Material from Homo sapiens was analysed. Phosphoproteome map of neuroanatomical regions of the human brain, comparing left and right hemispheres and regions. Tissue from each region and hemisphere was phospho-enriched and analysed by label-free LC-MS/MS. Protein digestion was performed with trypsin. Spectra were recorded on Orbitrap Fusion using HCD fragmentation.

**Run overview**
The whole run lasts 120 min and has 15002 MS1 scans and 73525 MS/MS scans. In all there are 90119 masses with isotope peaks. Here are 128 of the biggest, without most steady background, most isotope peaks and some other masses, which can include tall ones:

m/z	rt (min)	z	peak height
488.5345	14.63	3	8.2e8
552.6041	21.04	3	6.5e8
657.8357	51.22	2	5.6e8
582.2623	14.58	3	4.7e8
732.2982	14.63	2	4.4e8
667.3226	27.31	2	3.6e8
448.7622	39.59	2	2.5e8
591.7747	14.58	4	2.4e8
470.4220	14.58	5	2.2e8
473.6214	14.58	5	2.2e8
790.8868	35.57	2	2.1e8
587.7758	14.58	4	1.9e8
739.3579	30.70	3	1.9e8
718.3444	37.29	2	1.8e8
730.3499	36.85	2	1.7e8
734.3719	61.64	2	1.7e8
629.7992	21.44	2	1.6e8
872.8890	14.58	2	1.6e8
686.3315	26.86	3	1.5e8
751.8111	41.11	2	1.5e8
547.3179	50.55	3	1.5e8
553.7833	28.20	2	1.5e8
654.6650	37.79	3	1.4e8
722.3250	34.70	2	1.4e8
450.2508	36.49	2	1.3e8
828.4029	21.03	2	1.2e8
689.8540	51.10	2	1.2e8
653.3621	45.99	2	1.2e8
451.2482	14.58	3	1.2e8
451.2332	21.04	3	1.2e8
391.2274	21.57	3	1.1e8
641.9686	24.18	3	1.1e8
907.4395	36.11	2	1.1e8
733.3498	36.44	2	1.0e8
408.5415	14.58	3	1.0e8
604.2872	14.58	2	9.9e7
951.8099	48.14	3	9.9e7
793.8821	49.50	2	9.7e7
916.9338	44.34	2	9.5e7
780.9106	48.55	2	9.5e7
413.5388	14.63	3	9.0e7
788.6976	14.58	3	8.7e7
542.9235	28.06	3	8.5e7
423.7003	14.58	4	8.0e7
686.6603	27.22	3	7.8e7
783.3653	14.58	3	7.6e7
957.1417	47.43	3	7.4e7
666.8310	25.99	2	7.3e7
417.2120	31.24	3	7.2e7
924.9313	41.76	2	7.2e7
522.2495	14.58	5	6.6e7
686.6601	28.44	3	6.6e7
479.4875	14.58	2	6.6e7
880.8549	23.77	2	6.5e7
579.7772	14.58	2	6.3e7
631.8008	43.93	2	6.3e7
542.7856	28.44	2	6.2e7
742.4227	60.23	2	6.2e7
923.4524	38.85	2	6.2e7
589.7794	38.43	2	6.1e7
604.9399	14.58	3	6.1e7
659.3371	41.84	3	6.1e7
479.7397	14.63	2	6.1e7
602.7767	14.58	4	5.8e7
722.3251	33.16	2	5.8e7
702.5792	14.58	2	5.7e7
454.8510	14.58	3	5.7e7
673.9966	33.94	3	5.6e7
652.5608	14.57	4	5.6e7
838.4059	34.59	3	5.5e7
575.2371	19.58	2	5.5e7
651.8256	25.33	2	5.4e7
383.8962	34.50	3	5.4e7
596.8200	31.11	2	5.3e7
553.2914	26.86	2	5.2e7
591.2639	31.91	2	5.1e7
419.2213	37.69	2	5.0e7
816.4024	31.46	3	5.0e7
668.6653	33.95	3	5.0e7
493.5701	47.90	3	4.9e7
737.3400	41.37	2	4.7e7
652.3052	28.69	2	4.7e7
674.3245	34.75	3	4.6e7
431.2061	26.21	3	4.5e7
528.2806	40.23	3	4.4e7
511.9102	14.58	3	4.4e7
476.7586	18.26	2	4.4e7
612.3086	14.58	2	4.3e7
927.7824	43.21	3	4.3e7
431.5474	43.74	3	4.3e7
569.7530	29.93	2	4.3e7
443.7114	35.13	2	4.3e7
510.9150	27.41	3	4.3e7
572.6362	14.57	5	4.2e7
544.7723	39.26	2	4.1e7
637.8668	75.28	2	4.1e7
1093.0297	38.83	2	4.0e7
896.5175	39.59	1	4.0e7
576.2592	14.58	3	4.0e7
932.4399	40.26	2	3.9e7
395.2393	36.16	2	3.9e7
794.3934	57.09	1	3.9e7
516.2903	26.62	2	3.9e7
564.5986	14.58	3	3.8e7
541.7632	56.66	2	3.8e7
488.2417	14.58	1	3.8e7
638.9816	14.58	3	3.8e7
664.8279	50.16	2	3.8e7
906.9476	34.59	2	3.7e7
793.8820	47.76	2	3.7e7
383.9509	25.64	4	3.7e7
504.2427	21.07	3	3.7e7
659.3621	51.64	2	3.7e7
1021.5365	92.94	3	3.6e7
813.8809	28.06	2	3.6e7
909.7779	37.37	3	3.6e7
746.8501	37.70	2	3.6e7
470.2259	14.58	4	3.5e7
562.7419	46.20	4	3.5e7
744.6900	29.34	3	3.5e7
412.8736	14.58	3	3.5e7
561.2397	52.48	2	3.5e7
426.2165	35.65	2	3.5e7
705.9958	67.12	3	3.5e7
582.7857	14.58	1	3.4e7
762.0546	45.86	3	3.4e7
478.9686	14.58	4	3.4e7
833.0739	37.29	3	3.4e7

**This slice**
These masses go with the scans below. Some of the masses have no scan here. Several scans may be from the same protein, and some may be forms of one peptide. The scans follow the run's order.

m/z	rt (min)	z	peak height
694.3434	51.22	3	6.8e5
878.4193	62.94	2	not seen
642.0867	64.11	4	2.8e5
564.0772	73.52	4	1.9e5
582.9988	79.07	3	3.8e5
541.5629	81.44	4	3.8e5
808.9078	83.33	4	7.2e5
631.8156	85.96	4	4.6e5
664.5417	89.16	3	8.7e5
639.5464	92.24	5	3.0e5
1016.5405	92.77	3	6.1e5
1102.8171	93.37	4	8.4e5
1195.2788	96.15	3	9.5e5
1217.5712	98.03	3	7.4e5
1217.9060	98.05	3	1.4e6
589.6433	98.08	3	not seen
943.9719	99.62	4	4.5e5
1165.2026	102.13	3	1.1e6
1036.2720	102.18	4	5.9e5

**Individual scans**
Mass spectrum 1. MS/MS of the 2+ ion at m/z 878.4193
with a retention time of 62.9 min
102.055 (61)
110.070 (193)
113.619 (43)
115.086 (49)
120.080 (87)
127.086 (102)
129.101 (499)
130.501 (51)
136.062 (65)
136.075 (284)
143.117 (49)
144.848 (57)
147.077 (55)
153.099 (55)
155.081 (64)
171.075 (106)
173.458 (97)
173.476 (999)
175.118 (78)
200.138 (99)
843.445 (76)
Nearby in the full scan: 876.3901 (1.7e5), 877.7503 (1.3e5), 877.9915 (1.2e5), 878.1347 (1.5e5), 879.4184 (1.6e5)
Proposed sequence: none found

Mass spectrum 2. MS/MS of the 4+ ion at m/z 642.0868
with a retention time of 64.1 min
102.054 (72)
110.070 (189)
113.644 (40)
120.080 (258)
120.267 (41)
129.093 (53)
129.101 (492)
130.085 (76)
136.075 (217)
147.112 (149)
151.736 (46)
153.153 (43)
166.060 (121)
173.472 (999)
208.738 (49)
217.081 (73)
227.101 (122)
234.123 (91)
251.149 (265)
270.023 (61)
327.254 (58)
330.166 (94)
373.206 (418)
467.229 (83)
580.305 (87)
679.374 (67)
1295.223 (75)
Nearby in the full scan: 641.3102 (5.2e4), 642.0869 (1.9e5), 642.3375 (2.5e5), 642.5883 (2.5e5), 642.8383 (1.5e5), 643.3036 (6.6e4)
Proposed sequence: IHSEIVKQSVFKDFYELEPEK
How sure: 90%
Alternative assignments: none
From: Glycogen phosphorylase, brain form (PYGB, P11216)
What each peak is: 102.054 immonium E | 110.070 immonium H | 120.080 immonium F | 129.101 y1-H2O+ | 130.085 y1-NH3+ | 136.075 immonium Y | 147.112 y1+ | 217.081 SE internal | 227.101 EP internal | 251.149 b2+ | 330.166 SEI internal | 373.206 y3+ | 580.305 b5+ | 679.374 b6+

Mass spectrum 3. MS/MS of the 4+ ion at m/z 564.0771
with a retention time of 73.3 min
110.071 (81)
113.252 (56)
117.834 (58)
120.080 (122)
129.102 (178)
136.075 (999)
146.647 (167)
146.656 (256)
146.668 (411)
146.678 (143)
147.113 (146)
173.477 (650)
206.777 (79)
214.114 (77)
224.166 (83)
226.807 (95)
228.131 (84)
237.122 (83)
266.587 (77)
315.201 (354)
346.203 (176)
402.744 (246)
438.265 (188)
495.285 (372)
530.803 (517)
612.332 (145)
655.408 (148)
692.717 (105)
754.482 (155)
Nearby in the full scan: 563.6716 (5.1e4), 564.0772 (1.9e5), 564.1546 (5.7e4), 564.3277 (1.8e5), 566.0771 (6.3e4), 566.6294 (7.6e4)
Proposed sequence: NRHGLLLANAYIYVVQLPAK
How sure: 99%
Alternative assignments: none
From: Neural cell adhesion molecule L1 (L1CAM, P32004)
What each peak is: 110.071 immonium H | 129.102 y1-H2O+ | 136.075 immonium Y | 147.113 y1+ | 315.201 y3+ | 346.203 b6++ | 402.744 b7++ | 438.265 b8++ | 495.285 b9++ | 530.803 b10++ | 612.332 b11++ | 655.408 y6+ | 754.482 y7+

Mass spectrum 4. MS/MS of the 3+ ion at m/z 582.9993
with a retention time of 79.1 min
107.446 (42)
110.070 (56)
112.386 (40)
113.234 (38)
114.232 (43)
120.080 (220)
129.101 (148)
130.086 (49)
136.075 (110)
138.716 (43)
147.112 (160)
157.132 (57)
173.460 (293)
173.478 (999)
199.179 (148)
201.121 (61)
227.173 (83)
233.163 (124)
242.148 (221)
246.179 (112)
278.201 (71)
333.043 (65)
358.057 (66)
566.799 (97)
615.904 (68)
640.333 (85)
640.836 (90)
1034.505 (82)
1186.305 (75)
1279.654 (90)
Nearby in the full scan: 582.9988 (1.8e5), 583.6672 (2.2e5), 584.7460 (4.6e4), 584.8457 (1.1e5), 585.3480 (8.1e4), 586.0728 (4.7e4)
Proposed sequence: AGLILFGNDDKMLLVK
How sure: 90%
Alternative assignments: none
From: Cytosolic 10-formyltetrahydrofolate dehydrogenase (ALDH1L1, O75891)
What each peak is: 120.080 immonium F | 129.101 y1-H2O+ | 130.086 y1-NH3+ | 147.112 y1+ | 242.148 b3+ | 246.179 y2+ | 566.799 y10++ | 640.333 y11++ | 640.836 y11++ isotope | 1279.654 y11+

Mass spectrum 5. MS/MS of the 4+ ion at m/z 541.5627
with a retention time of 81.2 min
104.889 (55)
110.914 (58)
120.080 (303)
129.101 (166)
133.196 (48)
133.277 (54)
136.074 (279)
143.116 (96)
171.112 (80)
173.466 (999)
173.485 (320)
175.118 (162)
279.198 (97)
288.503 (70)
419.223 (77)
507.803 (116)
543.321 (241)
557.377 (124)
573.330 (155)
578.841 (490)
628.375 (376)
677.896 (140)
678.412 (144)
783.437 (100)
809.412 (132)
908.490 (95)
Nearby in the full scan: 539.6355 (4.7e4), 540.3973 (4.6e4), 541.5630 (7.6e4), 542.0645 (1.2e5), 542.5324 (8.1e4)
Proposed sequence: LKQEYFVVAATLQDIIRR
How sure: 90%
Alternative assignments: none
From: Glycogen phosphorylase, brain form (PYGB, P11216) (or a close relative)
What each peak is: 120.080 immonium F | 136.074 immonium Y | 143.116 VA-CO internal | 171.112 VA internal | 175.118 y1+ | 279.198 y4++ | 507.803 y8++ | 543.321 y9++ | 557.377 y4+ | 578.841 y10++ | 628.375 y11++ | 783.437 y6-NH3+ | 809.412 b6+ | 908.490 b7+

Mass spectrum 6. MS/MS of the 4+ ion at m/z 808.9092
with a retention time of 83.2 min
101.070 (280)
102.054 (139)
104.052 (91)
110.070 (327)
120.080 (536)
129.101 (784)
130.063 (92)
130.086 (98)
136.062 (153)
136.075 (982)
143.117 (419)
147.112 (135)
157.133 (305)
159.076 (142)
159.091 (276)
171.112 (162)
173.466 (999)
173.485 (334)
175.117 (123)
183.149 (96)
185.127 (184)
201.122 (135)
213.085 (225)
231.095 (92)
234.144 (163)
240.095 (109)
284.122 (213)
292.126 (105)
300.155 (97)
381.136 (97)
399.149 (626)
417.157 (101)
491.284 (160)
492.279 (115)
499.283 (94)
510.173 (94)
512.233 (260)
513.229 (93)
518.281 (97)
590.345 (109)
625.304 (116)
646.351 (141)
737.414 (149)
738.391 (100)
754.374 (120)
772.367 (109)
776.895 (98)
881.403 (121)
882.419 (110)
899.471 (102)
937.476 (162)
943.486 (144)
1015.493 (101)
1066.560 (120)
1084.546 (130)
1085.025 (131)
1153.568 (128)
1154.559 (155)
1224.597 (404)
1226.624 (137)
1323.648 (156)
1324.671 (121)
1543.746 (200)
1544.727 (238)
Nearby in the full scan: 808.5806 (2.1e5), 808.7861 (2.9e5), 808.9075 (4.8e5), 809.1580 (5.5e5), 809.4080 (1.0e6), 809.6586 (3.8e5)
Proposed sequence: IADKAFYQQPDADIIGYVASEEAFVKESK
How sure: 99%
Alternative assignments: none
From: Clathrin light chain B (CLTB, P09497)
What each peak is: 101.070 immonium Q | 102.054 immonium E | 120.080 immonium F | 129.101 y1-H2O+ | 130.086 y1-NH3+ | 136.075 immonium Y | 147.112 y1+ | 157.133 a2+ | 185.127 b2+ | 234.144 y2+ | 284.122 PDA internal | 300.155 b3+ | 399.149 PDAD internal | 417.157 ASEE internal | 491.284 y4+ | 499.283 b5+ | 512.233 PDADI internal | 590.345 y5+ | 646.351 b6+ | 737.414 y6+ | 772.367 y14++ | 937.476 b8+ | 1084.546 y20++ | 1153.568 y10+ | 1224.597 y11+ | 1323.648 y12+ | 1543.746 y14+

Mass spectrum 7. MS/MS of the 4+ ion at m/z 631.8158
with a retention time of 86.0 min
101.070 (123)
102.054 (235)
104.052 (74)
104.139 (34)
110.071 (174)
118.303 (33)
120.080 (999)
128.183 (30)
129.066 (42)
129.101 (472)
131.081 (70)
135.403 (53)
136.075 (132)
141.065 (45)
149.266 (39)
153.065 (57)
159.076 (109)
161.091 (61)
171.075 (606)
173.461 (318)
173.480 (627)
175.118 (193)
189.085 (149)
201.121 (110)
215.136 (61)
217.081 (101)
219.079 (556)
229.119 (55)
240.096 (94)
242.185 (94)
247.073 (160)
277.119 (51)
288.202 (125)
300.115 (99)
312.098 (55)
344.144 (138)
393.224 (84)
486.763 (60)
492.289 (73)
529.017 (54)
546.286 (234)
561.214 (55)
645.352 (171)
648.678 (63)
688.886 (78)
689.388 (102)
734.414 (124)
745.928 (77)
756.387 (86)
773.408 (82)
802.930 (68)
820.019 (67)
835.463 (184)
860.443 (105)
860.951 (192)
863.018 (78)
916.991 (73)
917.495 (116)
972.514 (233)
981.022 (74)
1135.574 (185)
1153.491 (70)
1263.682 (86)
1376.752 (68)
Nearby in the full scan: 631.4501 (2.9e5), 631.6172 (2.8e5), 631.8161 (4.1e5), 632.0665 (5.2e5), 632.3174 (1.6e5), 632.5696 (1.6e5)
Proposed sequence: DMTSEQLDDILKYHTEIVFAR
How sure: 99%
Alternative assignments: none
From: Sodium/potassium-transporting ATPase subunit alpha-1 (ATP1A1, P05023)
What each peak is: 101.070 immonium Q | 102.054 immonium E | 104.052 immonium M | 110.071 immonium H | 120.080 immonium F | 136.075 immonium Y | 161.091 TS-CO internal | 171.075 TS-H2O internal | 175.118 y1+ | 189.085 TS internal | 201.121 LD-CO internal | 217.081 SE internal | 219.079 a2+ | 229.119 LD internal | 242.185 LK internal | 247.073 b2+ | 344.144 LDD internal | 393.224 y3+ | 486.763 y8++ | 492.289 y4+ | 688.886 y11++ | 689.388 y11++ isotope | 734.414 y6+ | 802.930 y13++ | 835.463 y7+ | 860.443 y14++ | 860.951 y14++ isotope | 916.991 y15++ | 917.495 y15++ isotope | 972.514 y8+ | 981.022 y16++ | 1135.574 y9+ | 1263.682 y10+ | 1376.752 y11+

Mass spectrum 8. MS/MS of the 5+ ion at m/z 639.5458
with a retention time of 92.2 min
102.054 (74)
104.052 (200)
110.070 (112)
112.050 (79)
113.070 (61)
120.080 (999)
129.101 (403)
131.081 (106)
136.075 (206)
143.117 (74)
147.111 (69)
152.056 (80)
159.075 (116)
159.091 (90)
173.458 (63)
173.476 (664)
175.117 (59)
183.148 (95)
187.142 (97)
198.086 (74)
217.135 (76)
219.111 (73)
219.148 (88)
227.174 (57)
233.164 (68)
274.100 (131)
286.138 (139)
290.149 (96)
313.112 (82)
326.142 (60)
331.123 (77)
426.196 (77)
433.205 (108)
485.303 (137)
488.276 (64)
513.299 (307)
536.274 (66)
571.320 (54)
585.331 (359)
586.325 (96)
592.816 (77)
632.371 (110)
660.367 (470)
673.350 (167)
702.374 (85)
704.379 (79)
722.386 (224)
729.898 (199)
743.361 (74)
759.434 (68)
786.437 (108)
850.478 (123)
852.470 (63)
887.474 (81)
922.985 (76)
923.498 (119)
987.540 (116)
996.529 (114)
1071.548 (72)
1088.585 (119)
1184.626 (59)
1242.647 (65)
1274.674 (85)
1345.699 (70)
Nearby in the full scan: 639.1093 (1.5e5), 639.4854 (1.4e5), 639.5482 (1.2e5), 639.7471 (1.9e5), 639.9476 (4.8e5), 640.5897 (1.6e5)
Proposed sequence: KVDAVFVGTGDLFAAMLLAWTHKHPNNLK
How sure: 99%
Alternative assignments: none
From: Pyridoxal kinase (PDXK, O00764)
What each peak is: 104.052 immonium M | 110.070 immonium H | 120.080 immonium F | 129.101 y1-H2O+ | 131.081 GT-CO internal | 147.111 y1+ | 159.075 GT internal | 159.091 immonium W | 219.111 FA internal | 227.174 LL internal | 274.100 TGD internal | 286.138 VDA internal | 290.149 FAA internal | 326.142 PNN internal | 331.123 GTGD internal | 433.205 DAVF internal | 485.303 a5+ | 488.276 y4+ | 513.299 b5+ | 536.274 b11-H2O++ | 585.331 y5+ | 592.816 b12-H2O++ | 632.371 a6+ | 660.367 b6+ | 673.350 y11++ | 702.374 y18+++ | 722.386 y6+ | 729.898 y12++ | 759.434 b7+ | 786.437 y13++ | 850.478 y7+ | 887.474 y15++ | 922.985 y16++ | 987.540 y8+ | 996.529 y17++ | 1071.548 b11-H2O+ | 1088.585 y9+ | 1184.626 b12-H2O+ | 1274.674 y10+ | 1345.699 y11+

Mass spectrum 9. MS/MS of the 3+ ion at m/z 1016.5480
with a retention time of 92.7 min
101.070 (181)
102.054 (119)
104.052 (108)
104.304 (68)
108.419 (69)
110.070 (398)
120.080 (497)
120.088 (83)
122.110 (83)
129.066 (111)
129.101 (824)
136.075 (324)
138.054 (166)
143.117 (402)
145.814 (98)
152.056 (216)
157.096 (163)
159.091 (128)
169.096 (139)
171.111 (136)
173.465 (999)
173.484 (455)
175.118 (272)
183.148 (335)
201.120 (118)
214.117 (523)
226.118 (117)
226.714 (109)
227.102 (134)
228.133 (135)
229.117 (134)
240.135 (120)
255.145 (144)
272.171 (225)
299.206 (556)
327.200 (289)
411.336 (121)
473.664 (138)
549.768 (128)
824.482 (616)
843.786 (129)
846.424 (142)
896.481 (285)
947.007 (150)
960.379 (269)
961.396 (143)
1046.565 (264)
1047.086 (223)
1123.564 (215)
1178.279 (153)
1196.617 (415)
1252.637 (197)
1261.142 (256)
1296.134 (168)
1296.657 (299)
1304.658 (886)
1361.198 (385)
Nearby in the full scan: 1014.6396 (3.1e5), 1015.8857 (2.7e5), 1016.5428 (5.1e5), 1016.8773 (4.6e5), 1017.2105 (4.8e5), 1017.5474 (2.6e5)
Proposed sequence: GVGIISEGNETVEDIAARLNIPVSQVNPR
How sure: 90%
Alternative assignments: none
From: Sodium/potassium-transporting ATPase subunit alpha-3 (ATP1A3, P13637) (or a close relative)
What each peak is: 101.070 immonium Q | 102.054 immonium E | 129.101 a2+ | 143.117 GI-CO internal | 157.096 b2+ | 171.111 GI internal | 175.118 y1+ | 201.120 IS internal | 214.117 b3+ | 228.133 LN internal | 229.117 VE internal | 255.145 y2-NH3+ | 272.171 y2+ | 299.206 a4+ | 327.200 b4+ | 824.482 y15++ | 896.481 y8+ | 1046.565 y19++ | 1196.617 y22++ | 1252.637 y23-NH3++ | 1261.142 y23++ | 1296.134 y24-NH3++ | 1304.658 y24++ | 1361.198 y25++

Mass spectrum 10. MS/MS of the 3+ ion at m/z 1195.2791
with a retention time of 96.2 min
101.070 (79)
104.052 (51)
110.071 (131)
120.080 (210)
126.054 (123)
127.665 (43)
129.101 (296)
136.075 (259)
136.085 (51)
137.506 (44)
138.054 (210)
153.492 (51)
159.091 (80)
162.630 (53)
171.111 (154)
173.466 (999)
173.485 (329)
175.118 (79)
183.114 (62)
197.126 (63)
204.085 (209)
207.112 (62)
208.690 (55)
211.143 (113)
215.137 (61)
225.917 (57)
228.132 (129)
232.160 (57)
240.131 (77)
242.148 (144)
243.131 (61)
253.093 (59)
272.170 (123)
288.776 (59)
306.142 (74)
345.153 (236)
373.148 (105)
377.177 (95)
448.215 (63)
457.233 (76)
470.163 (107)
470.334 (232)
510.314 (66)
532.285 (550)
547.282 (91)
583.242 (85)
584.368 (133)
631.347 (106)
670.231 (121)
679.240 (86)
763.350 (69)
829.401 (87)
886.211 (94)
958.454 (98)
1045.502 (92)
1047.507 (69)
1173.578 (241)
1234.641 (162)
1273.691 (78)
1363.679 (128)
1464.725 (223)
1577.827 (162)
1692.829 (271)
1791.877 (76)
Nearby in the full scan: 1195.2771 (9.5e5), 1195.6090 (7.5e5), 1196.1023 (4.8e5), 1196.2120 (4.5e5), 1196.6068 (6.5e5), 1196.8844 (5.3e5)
Proposed sequence: VAAYAAQLEQYQKAIEIYEQVGANTMDNPLLK via the M+1 peak
How sure: 90%
Alternative assignments: none
From: Beta-soluble NSF attachment protein (NAPB, Q9H115)
What each peak is: 101.070 immonium Q | 104.052 immonium M | 129.101 y1-H2O+ | 136.075 immonium Y | 171.111 b2+ | 228.132 VGA internal | 242.148 b3+ | 306.142 AAY internal | 377.177 AAYA internal | 457.233 y8-H2O++ | 470.334 y4+ | 547.282 b6+ | 584.368 y5+ | 1045.502 b10+ | 1173.578 y11+ | 1464.725 b13+ | 1692.829 y15+

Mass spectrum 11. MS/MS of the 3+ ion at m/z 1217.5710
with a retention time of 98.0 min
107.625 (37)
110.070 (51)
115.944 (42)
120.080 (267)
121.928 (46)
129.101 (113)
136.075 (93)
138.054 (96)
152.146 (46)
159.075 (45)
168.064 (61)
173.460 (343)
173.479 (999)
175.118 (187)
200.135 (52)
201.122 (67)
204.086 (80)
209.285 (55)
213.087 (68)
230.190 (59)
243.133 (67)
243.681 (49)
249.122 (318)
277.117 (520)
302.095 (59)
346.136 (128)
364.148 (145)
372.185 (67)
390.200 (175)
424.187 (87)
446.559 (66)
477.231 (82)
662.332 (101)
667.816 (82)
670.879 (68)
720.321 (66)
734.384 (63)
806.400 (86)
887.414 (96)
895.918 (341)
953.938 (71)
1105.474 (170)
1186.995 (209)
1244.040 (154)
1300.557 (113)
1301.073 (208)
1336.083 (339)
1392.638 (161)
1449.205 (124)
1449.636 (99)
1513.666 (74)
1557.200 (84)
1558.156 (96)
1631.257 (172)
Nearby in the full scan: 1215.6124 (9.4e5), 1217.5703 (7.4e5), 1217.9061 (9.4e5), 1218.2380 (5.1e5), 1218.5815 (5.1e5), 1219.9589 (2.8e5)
Proposed sequence: EFIFSELLANLYSC[Carbamidomethyl]GDQNTLMEESAEQAQRR via the M+1 peak
How sure: 90%
Alternative assignments: none
From: Dynamin-1 (DNM1, Q05193)
What each peak is: 120.080 immonium F | 136.075 immonium Y | 159.075 SA internal | 175.118 y1+ | 243.133 EL internal | 249.122 a2+ | 277.117 b2+ | 346.136 FSE-H2O internal | 364.148 FSE internal | 372.185 b3-H2O+ | 390.200 b3+ | 477.231 IFSE internal | 667.816 y11++ | 887.414 y15-NH3++ | 895.918 y15++ | 1105.474 y19++ | 1186.995 y20++ | 1300.557 y22++ | 1336.083 y23++ | 1392.638 y24++ | 1513.666 y26++ | 1557.200 y27++

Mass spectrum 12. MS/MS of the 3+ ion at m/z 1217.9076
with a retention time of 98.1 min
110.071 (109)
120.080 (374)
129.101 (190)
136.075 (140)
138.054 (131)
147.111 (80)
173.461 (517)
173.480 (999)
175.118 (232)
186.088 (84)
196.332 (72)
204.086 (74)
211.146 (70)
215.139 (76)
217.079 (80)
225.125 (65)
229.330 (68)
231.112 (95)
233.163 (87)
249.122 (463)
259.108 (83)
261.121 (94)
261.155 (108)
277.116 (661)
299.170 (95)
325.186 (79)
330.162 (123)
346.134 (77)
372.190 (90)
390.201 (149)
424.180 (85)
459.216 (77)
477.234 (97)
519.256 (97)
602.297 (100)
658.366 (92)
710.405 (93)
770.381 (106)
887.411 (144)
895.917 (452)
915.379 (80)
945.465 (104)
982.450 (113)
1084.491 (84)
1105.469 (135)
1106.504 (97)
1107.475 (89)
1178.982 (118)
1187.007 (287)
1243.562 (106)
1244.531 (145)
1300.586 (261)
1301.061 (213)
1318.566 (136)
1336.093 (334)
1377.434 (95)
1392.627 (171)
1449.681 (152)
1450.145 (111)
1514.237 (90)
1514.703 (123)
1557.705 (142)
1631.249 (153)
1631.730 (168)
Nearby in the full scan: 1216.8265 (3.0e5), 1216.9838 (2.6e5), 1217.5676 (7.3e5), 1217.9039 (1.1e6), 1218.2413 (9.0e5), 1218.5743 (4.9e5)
Proposed sequence: EFIFSELLANLYSC[Carbamidomethyl]GDQNTLMEESAEQAQRR via the M+2 peak
How sure: 85%
Alternative assignments: EFIFSELLAN[Deamidated]LYSC[Carbamidomethyl]GDQNTLMEESAEQAQRR via the M+1 peak - 5%
A deamidated peptide is hard to tell from a heavier isotope of the unmodified one.
From: Dynamin-1 (DNM1, Q05193)
What each peak is (first sequence): 120.080 immonium F | 136.075 immonium Y | 175.118 y1+ | 186.088 AN internal | 215.139 TL internal | 217.079 SE internal | 249.122 a2+ | 259.108 b2-H2O+ | 277.116 b2+ | 299.170 LAN internal | 330.162 SEL internal | 372.190 b3-H2O+ | 390.201 b3+ | 477.234 IFSE internal | 519.256 b4-H2O+ | 602.297 y10++ | 658.366 y5+ | 770.381 y6-NH3+ | 887.411 y15-NH3++ | 895.917 y15++ | 1105.469 y19++ | 1187.007 y20++ | 1243.562 y21++ | 1300.586 y22++ | 1336.093 y23++ | 1392.627 y24++

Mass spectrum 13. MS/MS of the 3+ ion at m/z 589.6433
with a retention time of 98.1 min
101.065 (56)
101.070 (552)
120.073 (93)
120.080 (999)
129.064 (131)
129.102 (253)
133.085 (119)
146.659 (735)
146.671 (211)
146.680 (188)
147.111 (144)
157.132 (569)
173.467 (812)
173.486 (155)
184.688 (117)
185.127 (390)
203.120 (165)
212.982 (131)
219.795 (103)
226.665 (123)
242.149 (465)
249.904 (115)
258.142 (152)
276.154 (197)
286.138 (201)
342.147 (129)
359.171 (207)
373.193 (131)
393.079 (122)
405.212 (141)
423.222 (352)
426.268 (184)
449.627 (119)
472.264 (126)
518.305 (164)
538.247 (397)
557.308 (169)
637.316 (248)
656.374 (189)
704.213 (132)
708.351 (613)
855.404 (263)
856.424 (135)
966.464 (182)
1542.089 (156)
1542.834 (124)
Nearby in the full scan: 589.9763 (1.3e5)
Proposed sequence: ALLQMVQQFAVDFEK
How sure: 99%
Alternative assignments: none
From: Dynamin-1 (DNM1, Q05193) (or a close relative)
What each peak is: 101.070 immonium Q | 120.080 immonium F | 129.102 y1-H2O+ | 147.111 y1+ | 157.132 a2+ | 185.127 b2+ | 242.149 LQ internal | 258.142 y2-H2O+ | 276.154 y2+ | 286.138 AVD internal | 359.171 QMV internal | 405.212 y3-H2O+ | 423.222 y3+ | 426.268 b4+ | 538.247 y4+ | 557.308 b5+ | 637.316 y5+ | 656.374 b6+ | 708.351 y6+

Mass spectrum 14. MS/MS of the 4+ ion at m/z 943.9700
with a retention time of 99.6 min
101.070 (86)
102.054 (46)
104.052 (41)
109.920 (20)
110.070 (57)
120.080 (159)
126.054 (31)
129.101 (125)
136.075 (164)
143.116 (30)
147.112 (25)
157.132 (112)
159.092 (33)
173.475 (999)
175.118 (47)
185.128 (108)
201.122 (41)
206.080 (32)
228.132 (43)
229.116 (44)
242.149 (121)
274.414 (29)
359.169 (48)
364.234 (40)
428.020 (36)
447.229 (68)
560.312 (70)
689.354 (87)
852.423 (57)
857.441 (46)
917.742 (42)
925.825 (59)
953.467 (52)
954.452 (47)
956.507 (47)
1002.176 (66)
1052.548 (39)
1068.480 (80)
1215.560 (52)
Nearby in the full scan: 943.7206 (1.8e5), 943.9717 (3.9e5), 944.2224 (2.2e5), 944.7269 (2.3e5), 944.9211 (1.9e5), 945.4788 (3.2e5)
Proposed sequence: ALLQMVQQFAVDFEKRIEGSGDQIDTYELSGGAR via the M+1 peak
How sure: 25%
Alternative assignments: ALLQMVQ[Deamidated]QFAVDFEKRIEGSGDQIDTYELSGGAR - 10%; ALLQMVQQ[Deamidated]FAVDFEKRIEGSGDQIDTYELSGGAR - 10%; ALLQ[Deamidated]MVQQFAVDFEKRIEGSGDQIDTYELSGGAR - 10%
A deamidated peptide is hard to tell from a heavier isotope of the unmodified one.
From: Dynamin-1 (DNM1, Q05193), if the peptide is right
What each peak is (first sequence): 101.070 immonium Q | 102.054 immonium E | 104.052 immonium M | 120.080 immonium F | 136.075 immonium Y | 157.132 a2+ | 175.118 y1+ | 185.128 b2+ | 447.229 y5+ | 560.312 y6+ | 689.354 y7+ | 852.423 y8+ | 953.467 y9+

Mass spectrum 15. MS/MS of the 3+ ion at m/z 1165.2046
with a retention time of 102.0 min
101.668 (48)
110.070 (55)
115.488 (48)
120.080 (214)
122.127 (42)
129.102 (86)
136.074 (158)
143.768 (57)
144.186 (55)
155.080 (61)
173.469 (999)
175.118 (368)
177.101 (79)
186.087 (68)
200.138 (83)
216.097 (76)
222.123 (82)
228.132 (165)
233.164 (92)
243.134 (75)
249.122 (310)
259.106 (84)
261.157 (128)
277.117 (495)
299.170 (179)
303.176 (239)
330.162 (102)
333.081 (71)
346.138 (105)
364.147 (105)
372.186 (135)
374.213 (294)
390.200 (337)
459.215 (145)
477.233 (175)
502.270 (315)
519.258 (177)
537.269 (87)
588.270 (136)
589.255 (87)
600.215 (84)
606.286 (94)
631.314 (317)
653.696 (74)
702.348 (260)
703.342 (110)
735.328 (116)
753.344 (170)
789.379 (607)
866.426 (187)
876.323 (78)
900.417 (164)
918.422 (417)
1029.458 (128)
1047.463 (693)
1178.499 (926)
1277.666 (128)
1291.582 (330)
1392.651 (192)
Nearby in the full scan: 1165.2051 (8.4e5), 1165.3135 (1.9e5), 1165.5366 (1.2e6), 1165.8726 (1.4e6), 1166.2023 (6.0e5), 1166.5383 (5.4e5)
Proposed sequence: EFIFSELLANLYSC[Carbamidomethyl]GDQNTLMEESAEQAQR
How sure: 99%
Alternative assignments: none
From: Dynamin-1 (DNM1, Q05193)
What each peak is: 120.080 immonium F | 136.074 immonium Y | 175.118 y1+ | 186.087 AN internal | 200.138 NL-CO internal | 216.097 NT internal | 228.132 NL internal | 233.164 FI-CO internal | 243.134 EL internal | 249.122 a2+ | 259.106 b2-H2O+ | 261.157 FI internal | 277.117 b2+ | 299.170 LAN internal | 303.176 y2+ | 330.162 SEL internal | 346.138 FSE-H2O internal | 364.147 FSE internal | 372.186 b3-H2O+ | 374.213 y3+ | 390.200 b3+ | 477.233 IFSE internal | 502.270 y4+ | 519.258 b4-H2O+ | 537.269 b4+ | 606.286 b5-H2O+ | 631.314 y5+ | 702.348 y6+ | 735.328 b6-H2O+ | 753.344 b6+ | 789.379 y7+ | 866.426 b7+ | 900.417 y8-H2O+ | 918.422 y8+ | 1029.458 y9-H2O+ | 1047.463 y9+ | 1178.499 y10+ | 1277.666 b11+ | 1291.582 y11+

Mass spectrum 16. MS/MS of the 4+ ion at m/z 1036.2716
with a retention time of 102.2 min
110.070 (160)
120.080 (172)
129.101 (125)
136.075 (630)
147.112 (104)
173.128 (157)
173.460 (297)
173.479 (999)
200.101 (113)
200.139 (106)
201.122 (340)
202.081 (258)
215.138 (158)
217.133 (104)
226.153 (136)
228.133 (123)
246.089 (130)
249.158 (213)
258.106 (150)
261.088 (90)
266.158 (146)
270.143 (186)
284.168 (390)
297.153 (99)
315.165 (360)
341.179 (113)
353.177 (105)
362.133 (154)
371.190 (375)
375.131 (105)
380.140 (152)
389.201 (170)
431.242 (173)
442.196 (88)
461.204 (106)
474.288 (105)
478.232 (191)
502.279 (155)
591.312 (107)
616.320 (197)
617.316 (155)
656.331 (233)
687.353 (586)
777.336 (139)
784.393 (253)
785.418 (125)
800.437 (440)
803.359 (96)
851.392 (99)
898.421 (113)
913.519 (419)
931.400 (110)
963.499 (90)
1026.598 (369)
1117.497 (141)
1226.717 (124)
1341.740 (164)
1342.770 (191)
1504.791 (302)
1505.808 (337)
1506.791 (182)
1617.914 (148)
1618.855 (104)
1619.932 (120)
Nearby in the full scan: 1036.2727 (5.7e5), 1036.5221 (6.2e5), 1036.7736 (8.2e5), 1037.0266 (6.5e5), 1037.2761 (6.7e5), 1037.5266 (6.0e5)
Proposed sequence: ISSTLC[Carbamidomethyl]DPKDPFAQNMEISNLYIYDTVLLLANAFHK
How sure: 90%
Alternative assignments: none
From: Glutamate receptor ionotropic, delta-2 (GRID2, O43424)
What each peak is: 110.070 immonium H | 120.080 immonium F | 129.101 y1-H2O+ | 136.075 immonium Y | 147.112 y1+ | 173.128 a2+ | 200.101 AQ internal | 200.139 NL-CO internal | 201.122 b2+ | 202.081 SN internal | 215.138 TL internal | 226.153 PK internal | 228.133 NL internal | 246.089 NM internal | 261.088 ME internal | 266.158 y2-H2O+ | 270.143 b3-H2O+ | 284.168 y2+ | 297.153 ISN-H2O internal | 315.165 ISN internal | 341.179 DPK internal | 362.133 YDT-H2O internal | 371.190 b4-H2O+ | 375.131 NME internal | 380.140 YDT internal | 389.201 b4+ | 431.242 y3+ | 461.204 MEIS internal | 474.288 a5+ | 502.279 b5+ | 616.320 y5+ | 656.331 PKDPFA internal | 687.353 y6+ | 777.336 b7+ | 800.437 y7+ | 913.519 y8+ | 1026.598 y9+ | 1117.497 b10+ | 1226.717 y11+ | 1341.740 y12+ | 1504.791 y13+ | 1617.914 y14+

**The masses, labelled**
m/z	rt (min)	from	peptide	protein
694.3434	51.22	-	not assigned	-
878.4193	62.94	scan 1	not assigned	-
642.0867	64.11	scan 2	IHSEIVKQSVFKDFYELEPEK	PYGB
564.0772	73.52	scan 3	NRHGLLLANAYIYVVQLPAK	L1CAM
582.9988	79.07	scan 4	AGLILFGNDDKMLLVK	ALDH1L1
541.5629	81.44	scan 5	LKQEYFVVAATLQDIIRR	PYGB (or a close relative)
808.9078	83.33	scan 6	IADKAFYQQPDADIIGYVASEEAFVKESK	CLTB
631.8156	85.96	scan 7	DMTSEQLDDILKYHTEIVFAR	ATP1A1
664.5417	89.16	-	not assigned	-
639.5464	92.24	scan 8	KVDAVFVGTGDLFAAMLLAWTHKHPNNLK	PDXK
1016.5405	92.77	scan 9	GVGIISEGNETVEDIAARLNIPVSQVNPR	ATP1A3 (or a close relative)
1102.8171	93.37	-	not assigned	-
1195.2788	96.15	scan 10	VAAYAAQLEQYQKAIEIYEQVGANTMDNPLLK via the M+1 peak	NAPB
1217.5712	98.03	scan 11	EFIFSELLANLYSC[Carbamidomethyl]GDQNTLMEESAEQAQRR via the M+1 peak	DNM1
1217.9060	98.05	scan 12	EFIFSELLANLYSC[Carbamidomethyl]GDQNTLMEESAEQAQRR via the M+2 peak	DNM1
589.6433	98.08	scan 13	ALLQMVQQFAVDFEK	DNM1 (or a close relative)
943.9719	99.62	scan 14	ALLQMVQQFAVDFEKRIEGSGDQIDTYELSGGAR via the M+1 peak (only a guess)	DNM1, if the peptide is right
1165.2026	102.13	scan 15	EFIFSELLANLYSC[Carbamidomethyl]GDQNTLMEESAEQAQR	DNM1
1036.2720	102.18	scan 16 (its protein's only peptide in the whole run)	ISSTLC[Carbamidomethyl]DPKDPFAQNMEISNLYIYDTVLLLANAFHK	GRID2 (rests on one peptide)

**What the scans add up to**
- Scans 2 and 5: 2 peptides of Glycogen phosphorylase, brain form (PYGB, P11216). These scans cover residues 294-311 and 459-479 of its 843 residues. 1 of the peptides could also come from a close relative.
- Scans 11, 12, 13 and 15: 3 peptides of Dynamin-1 (DNM1, Q05193). These scans cover residues 328-342 and 695-725 of its 864 residues. 1 of the peptides could also come from a close relative. Scan 14 may belong here too.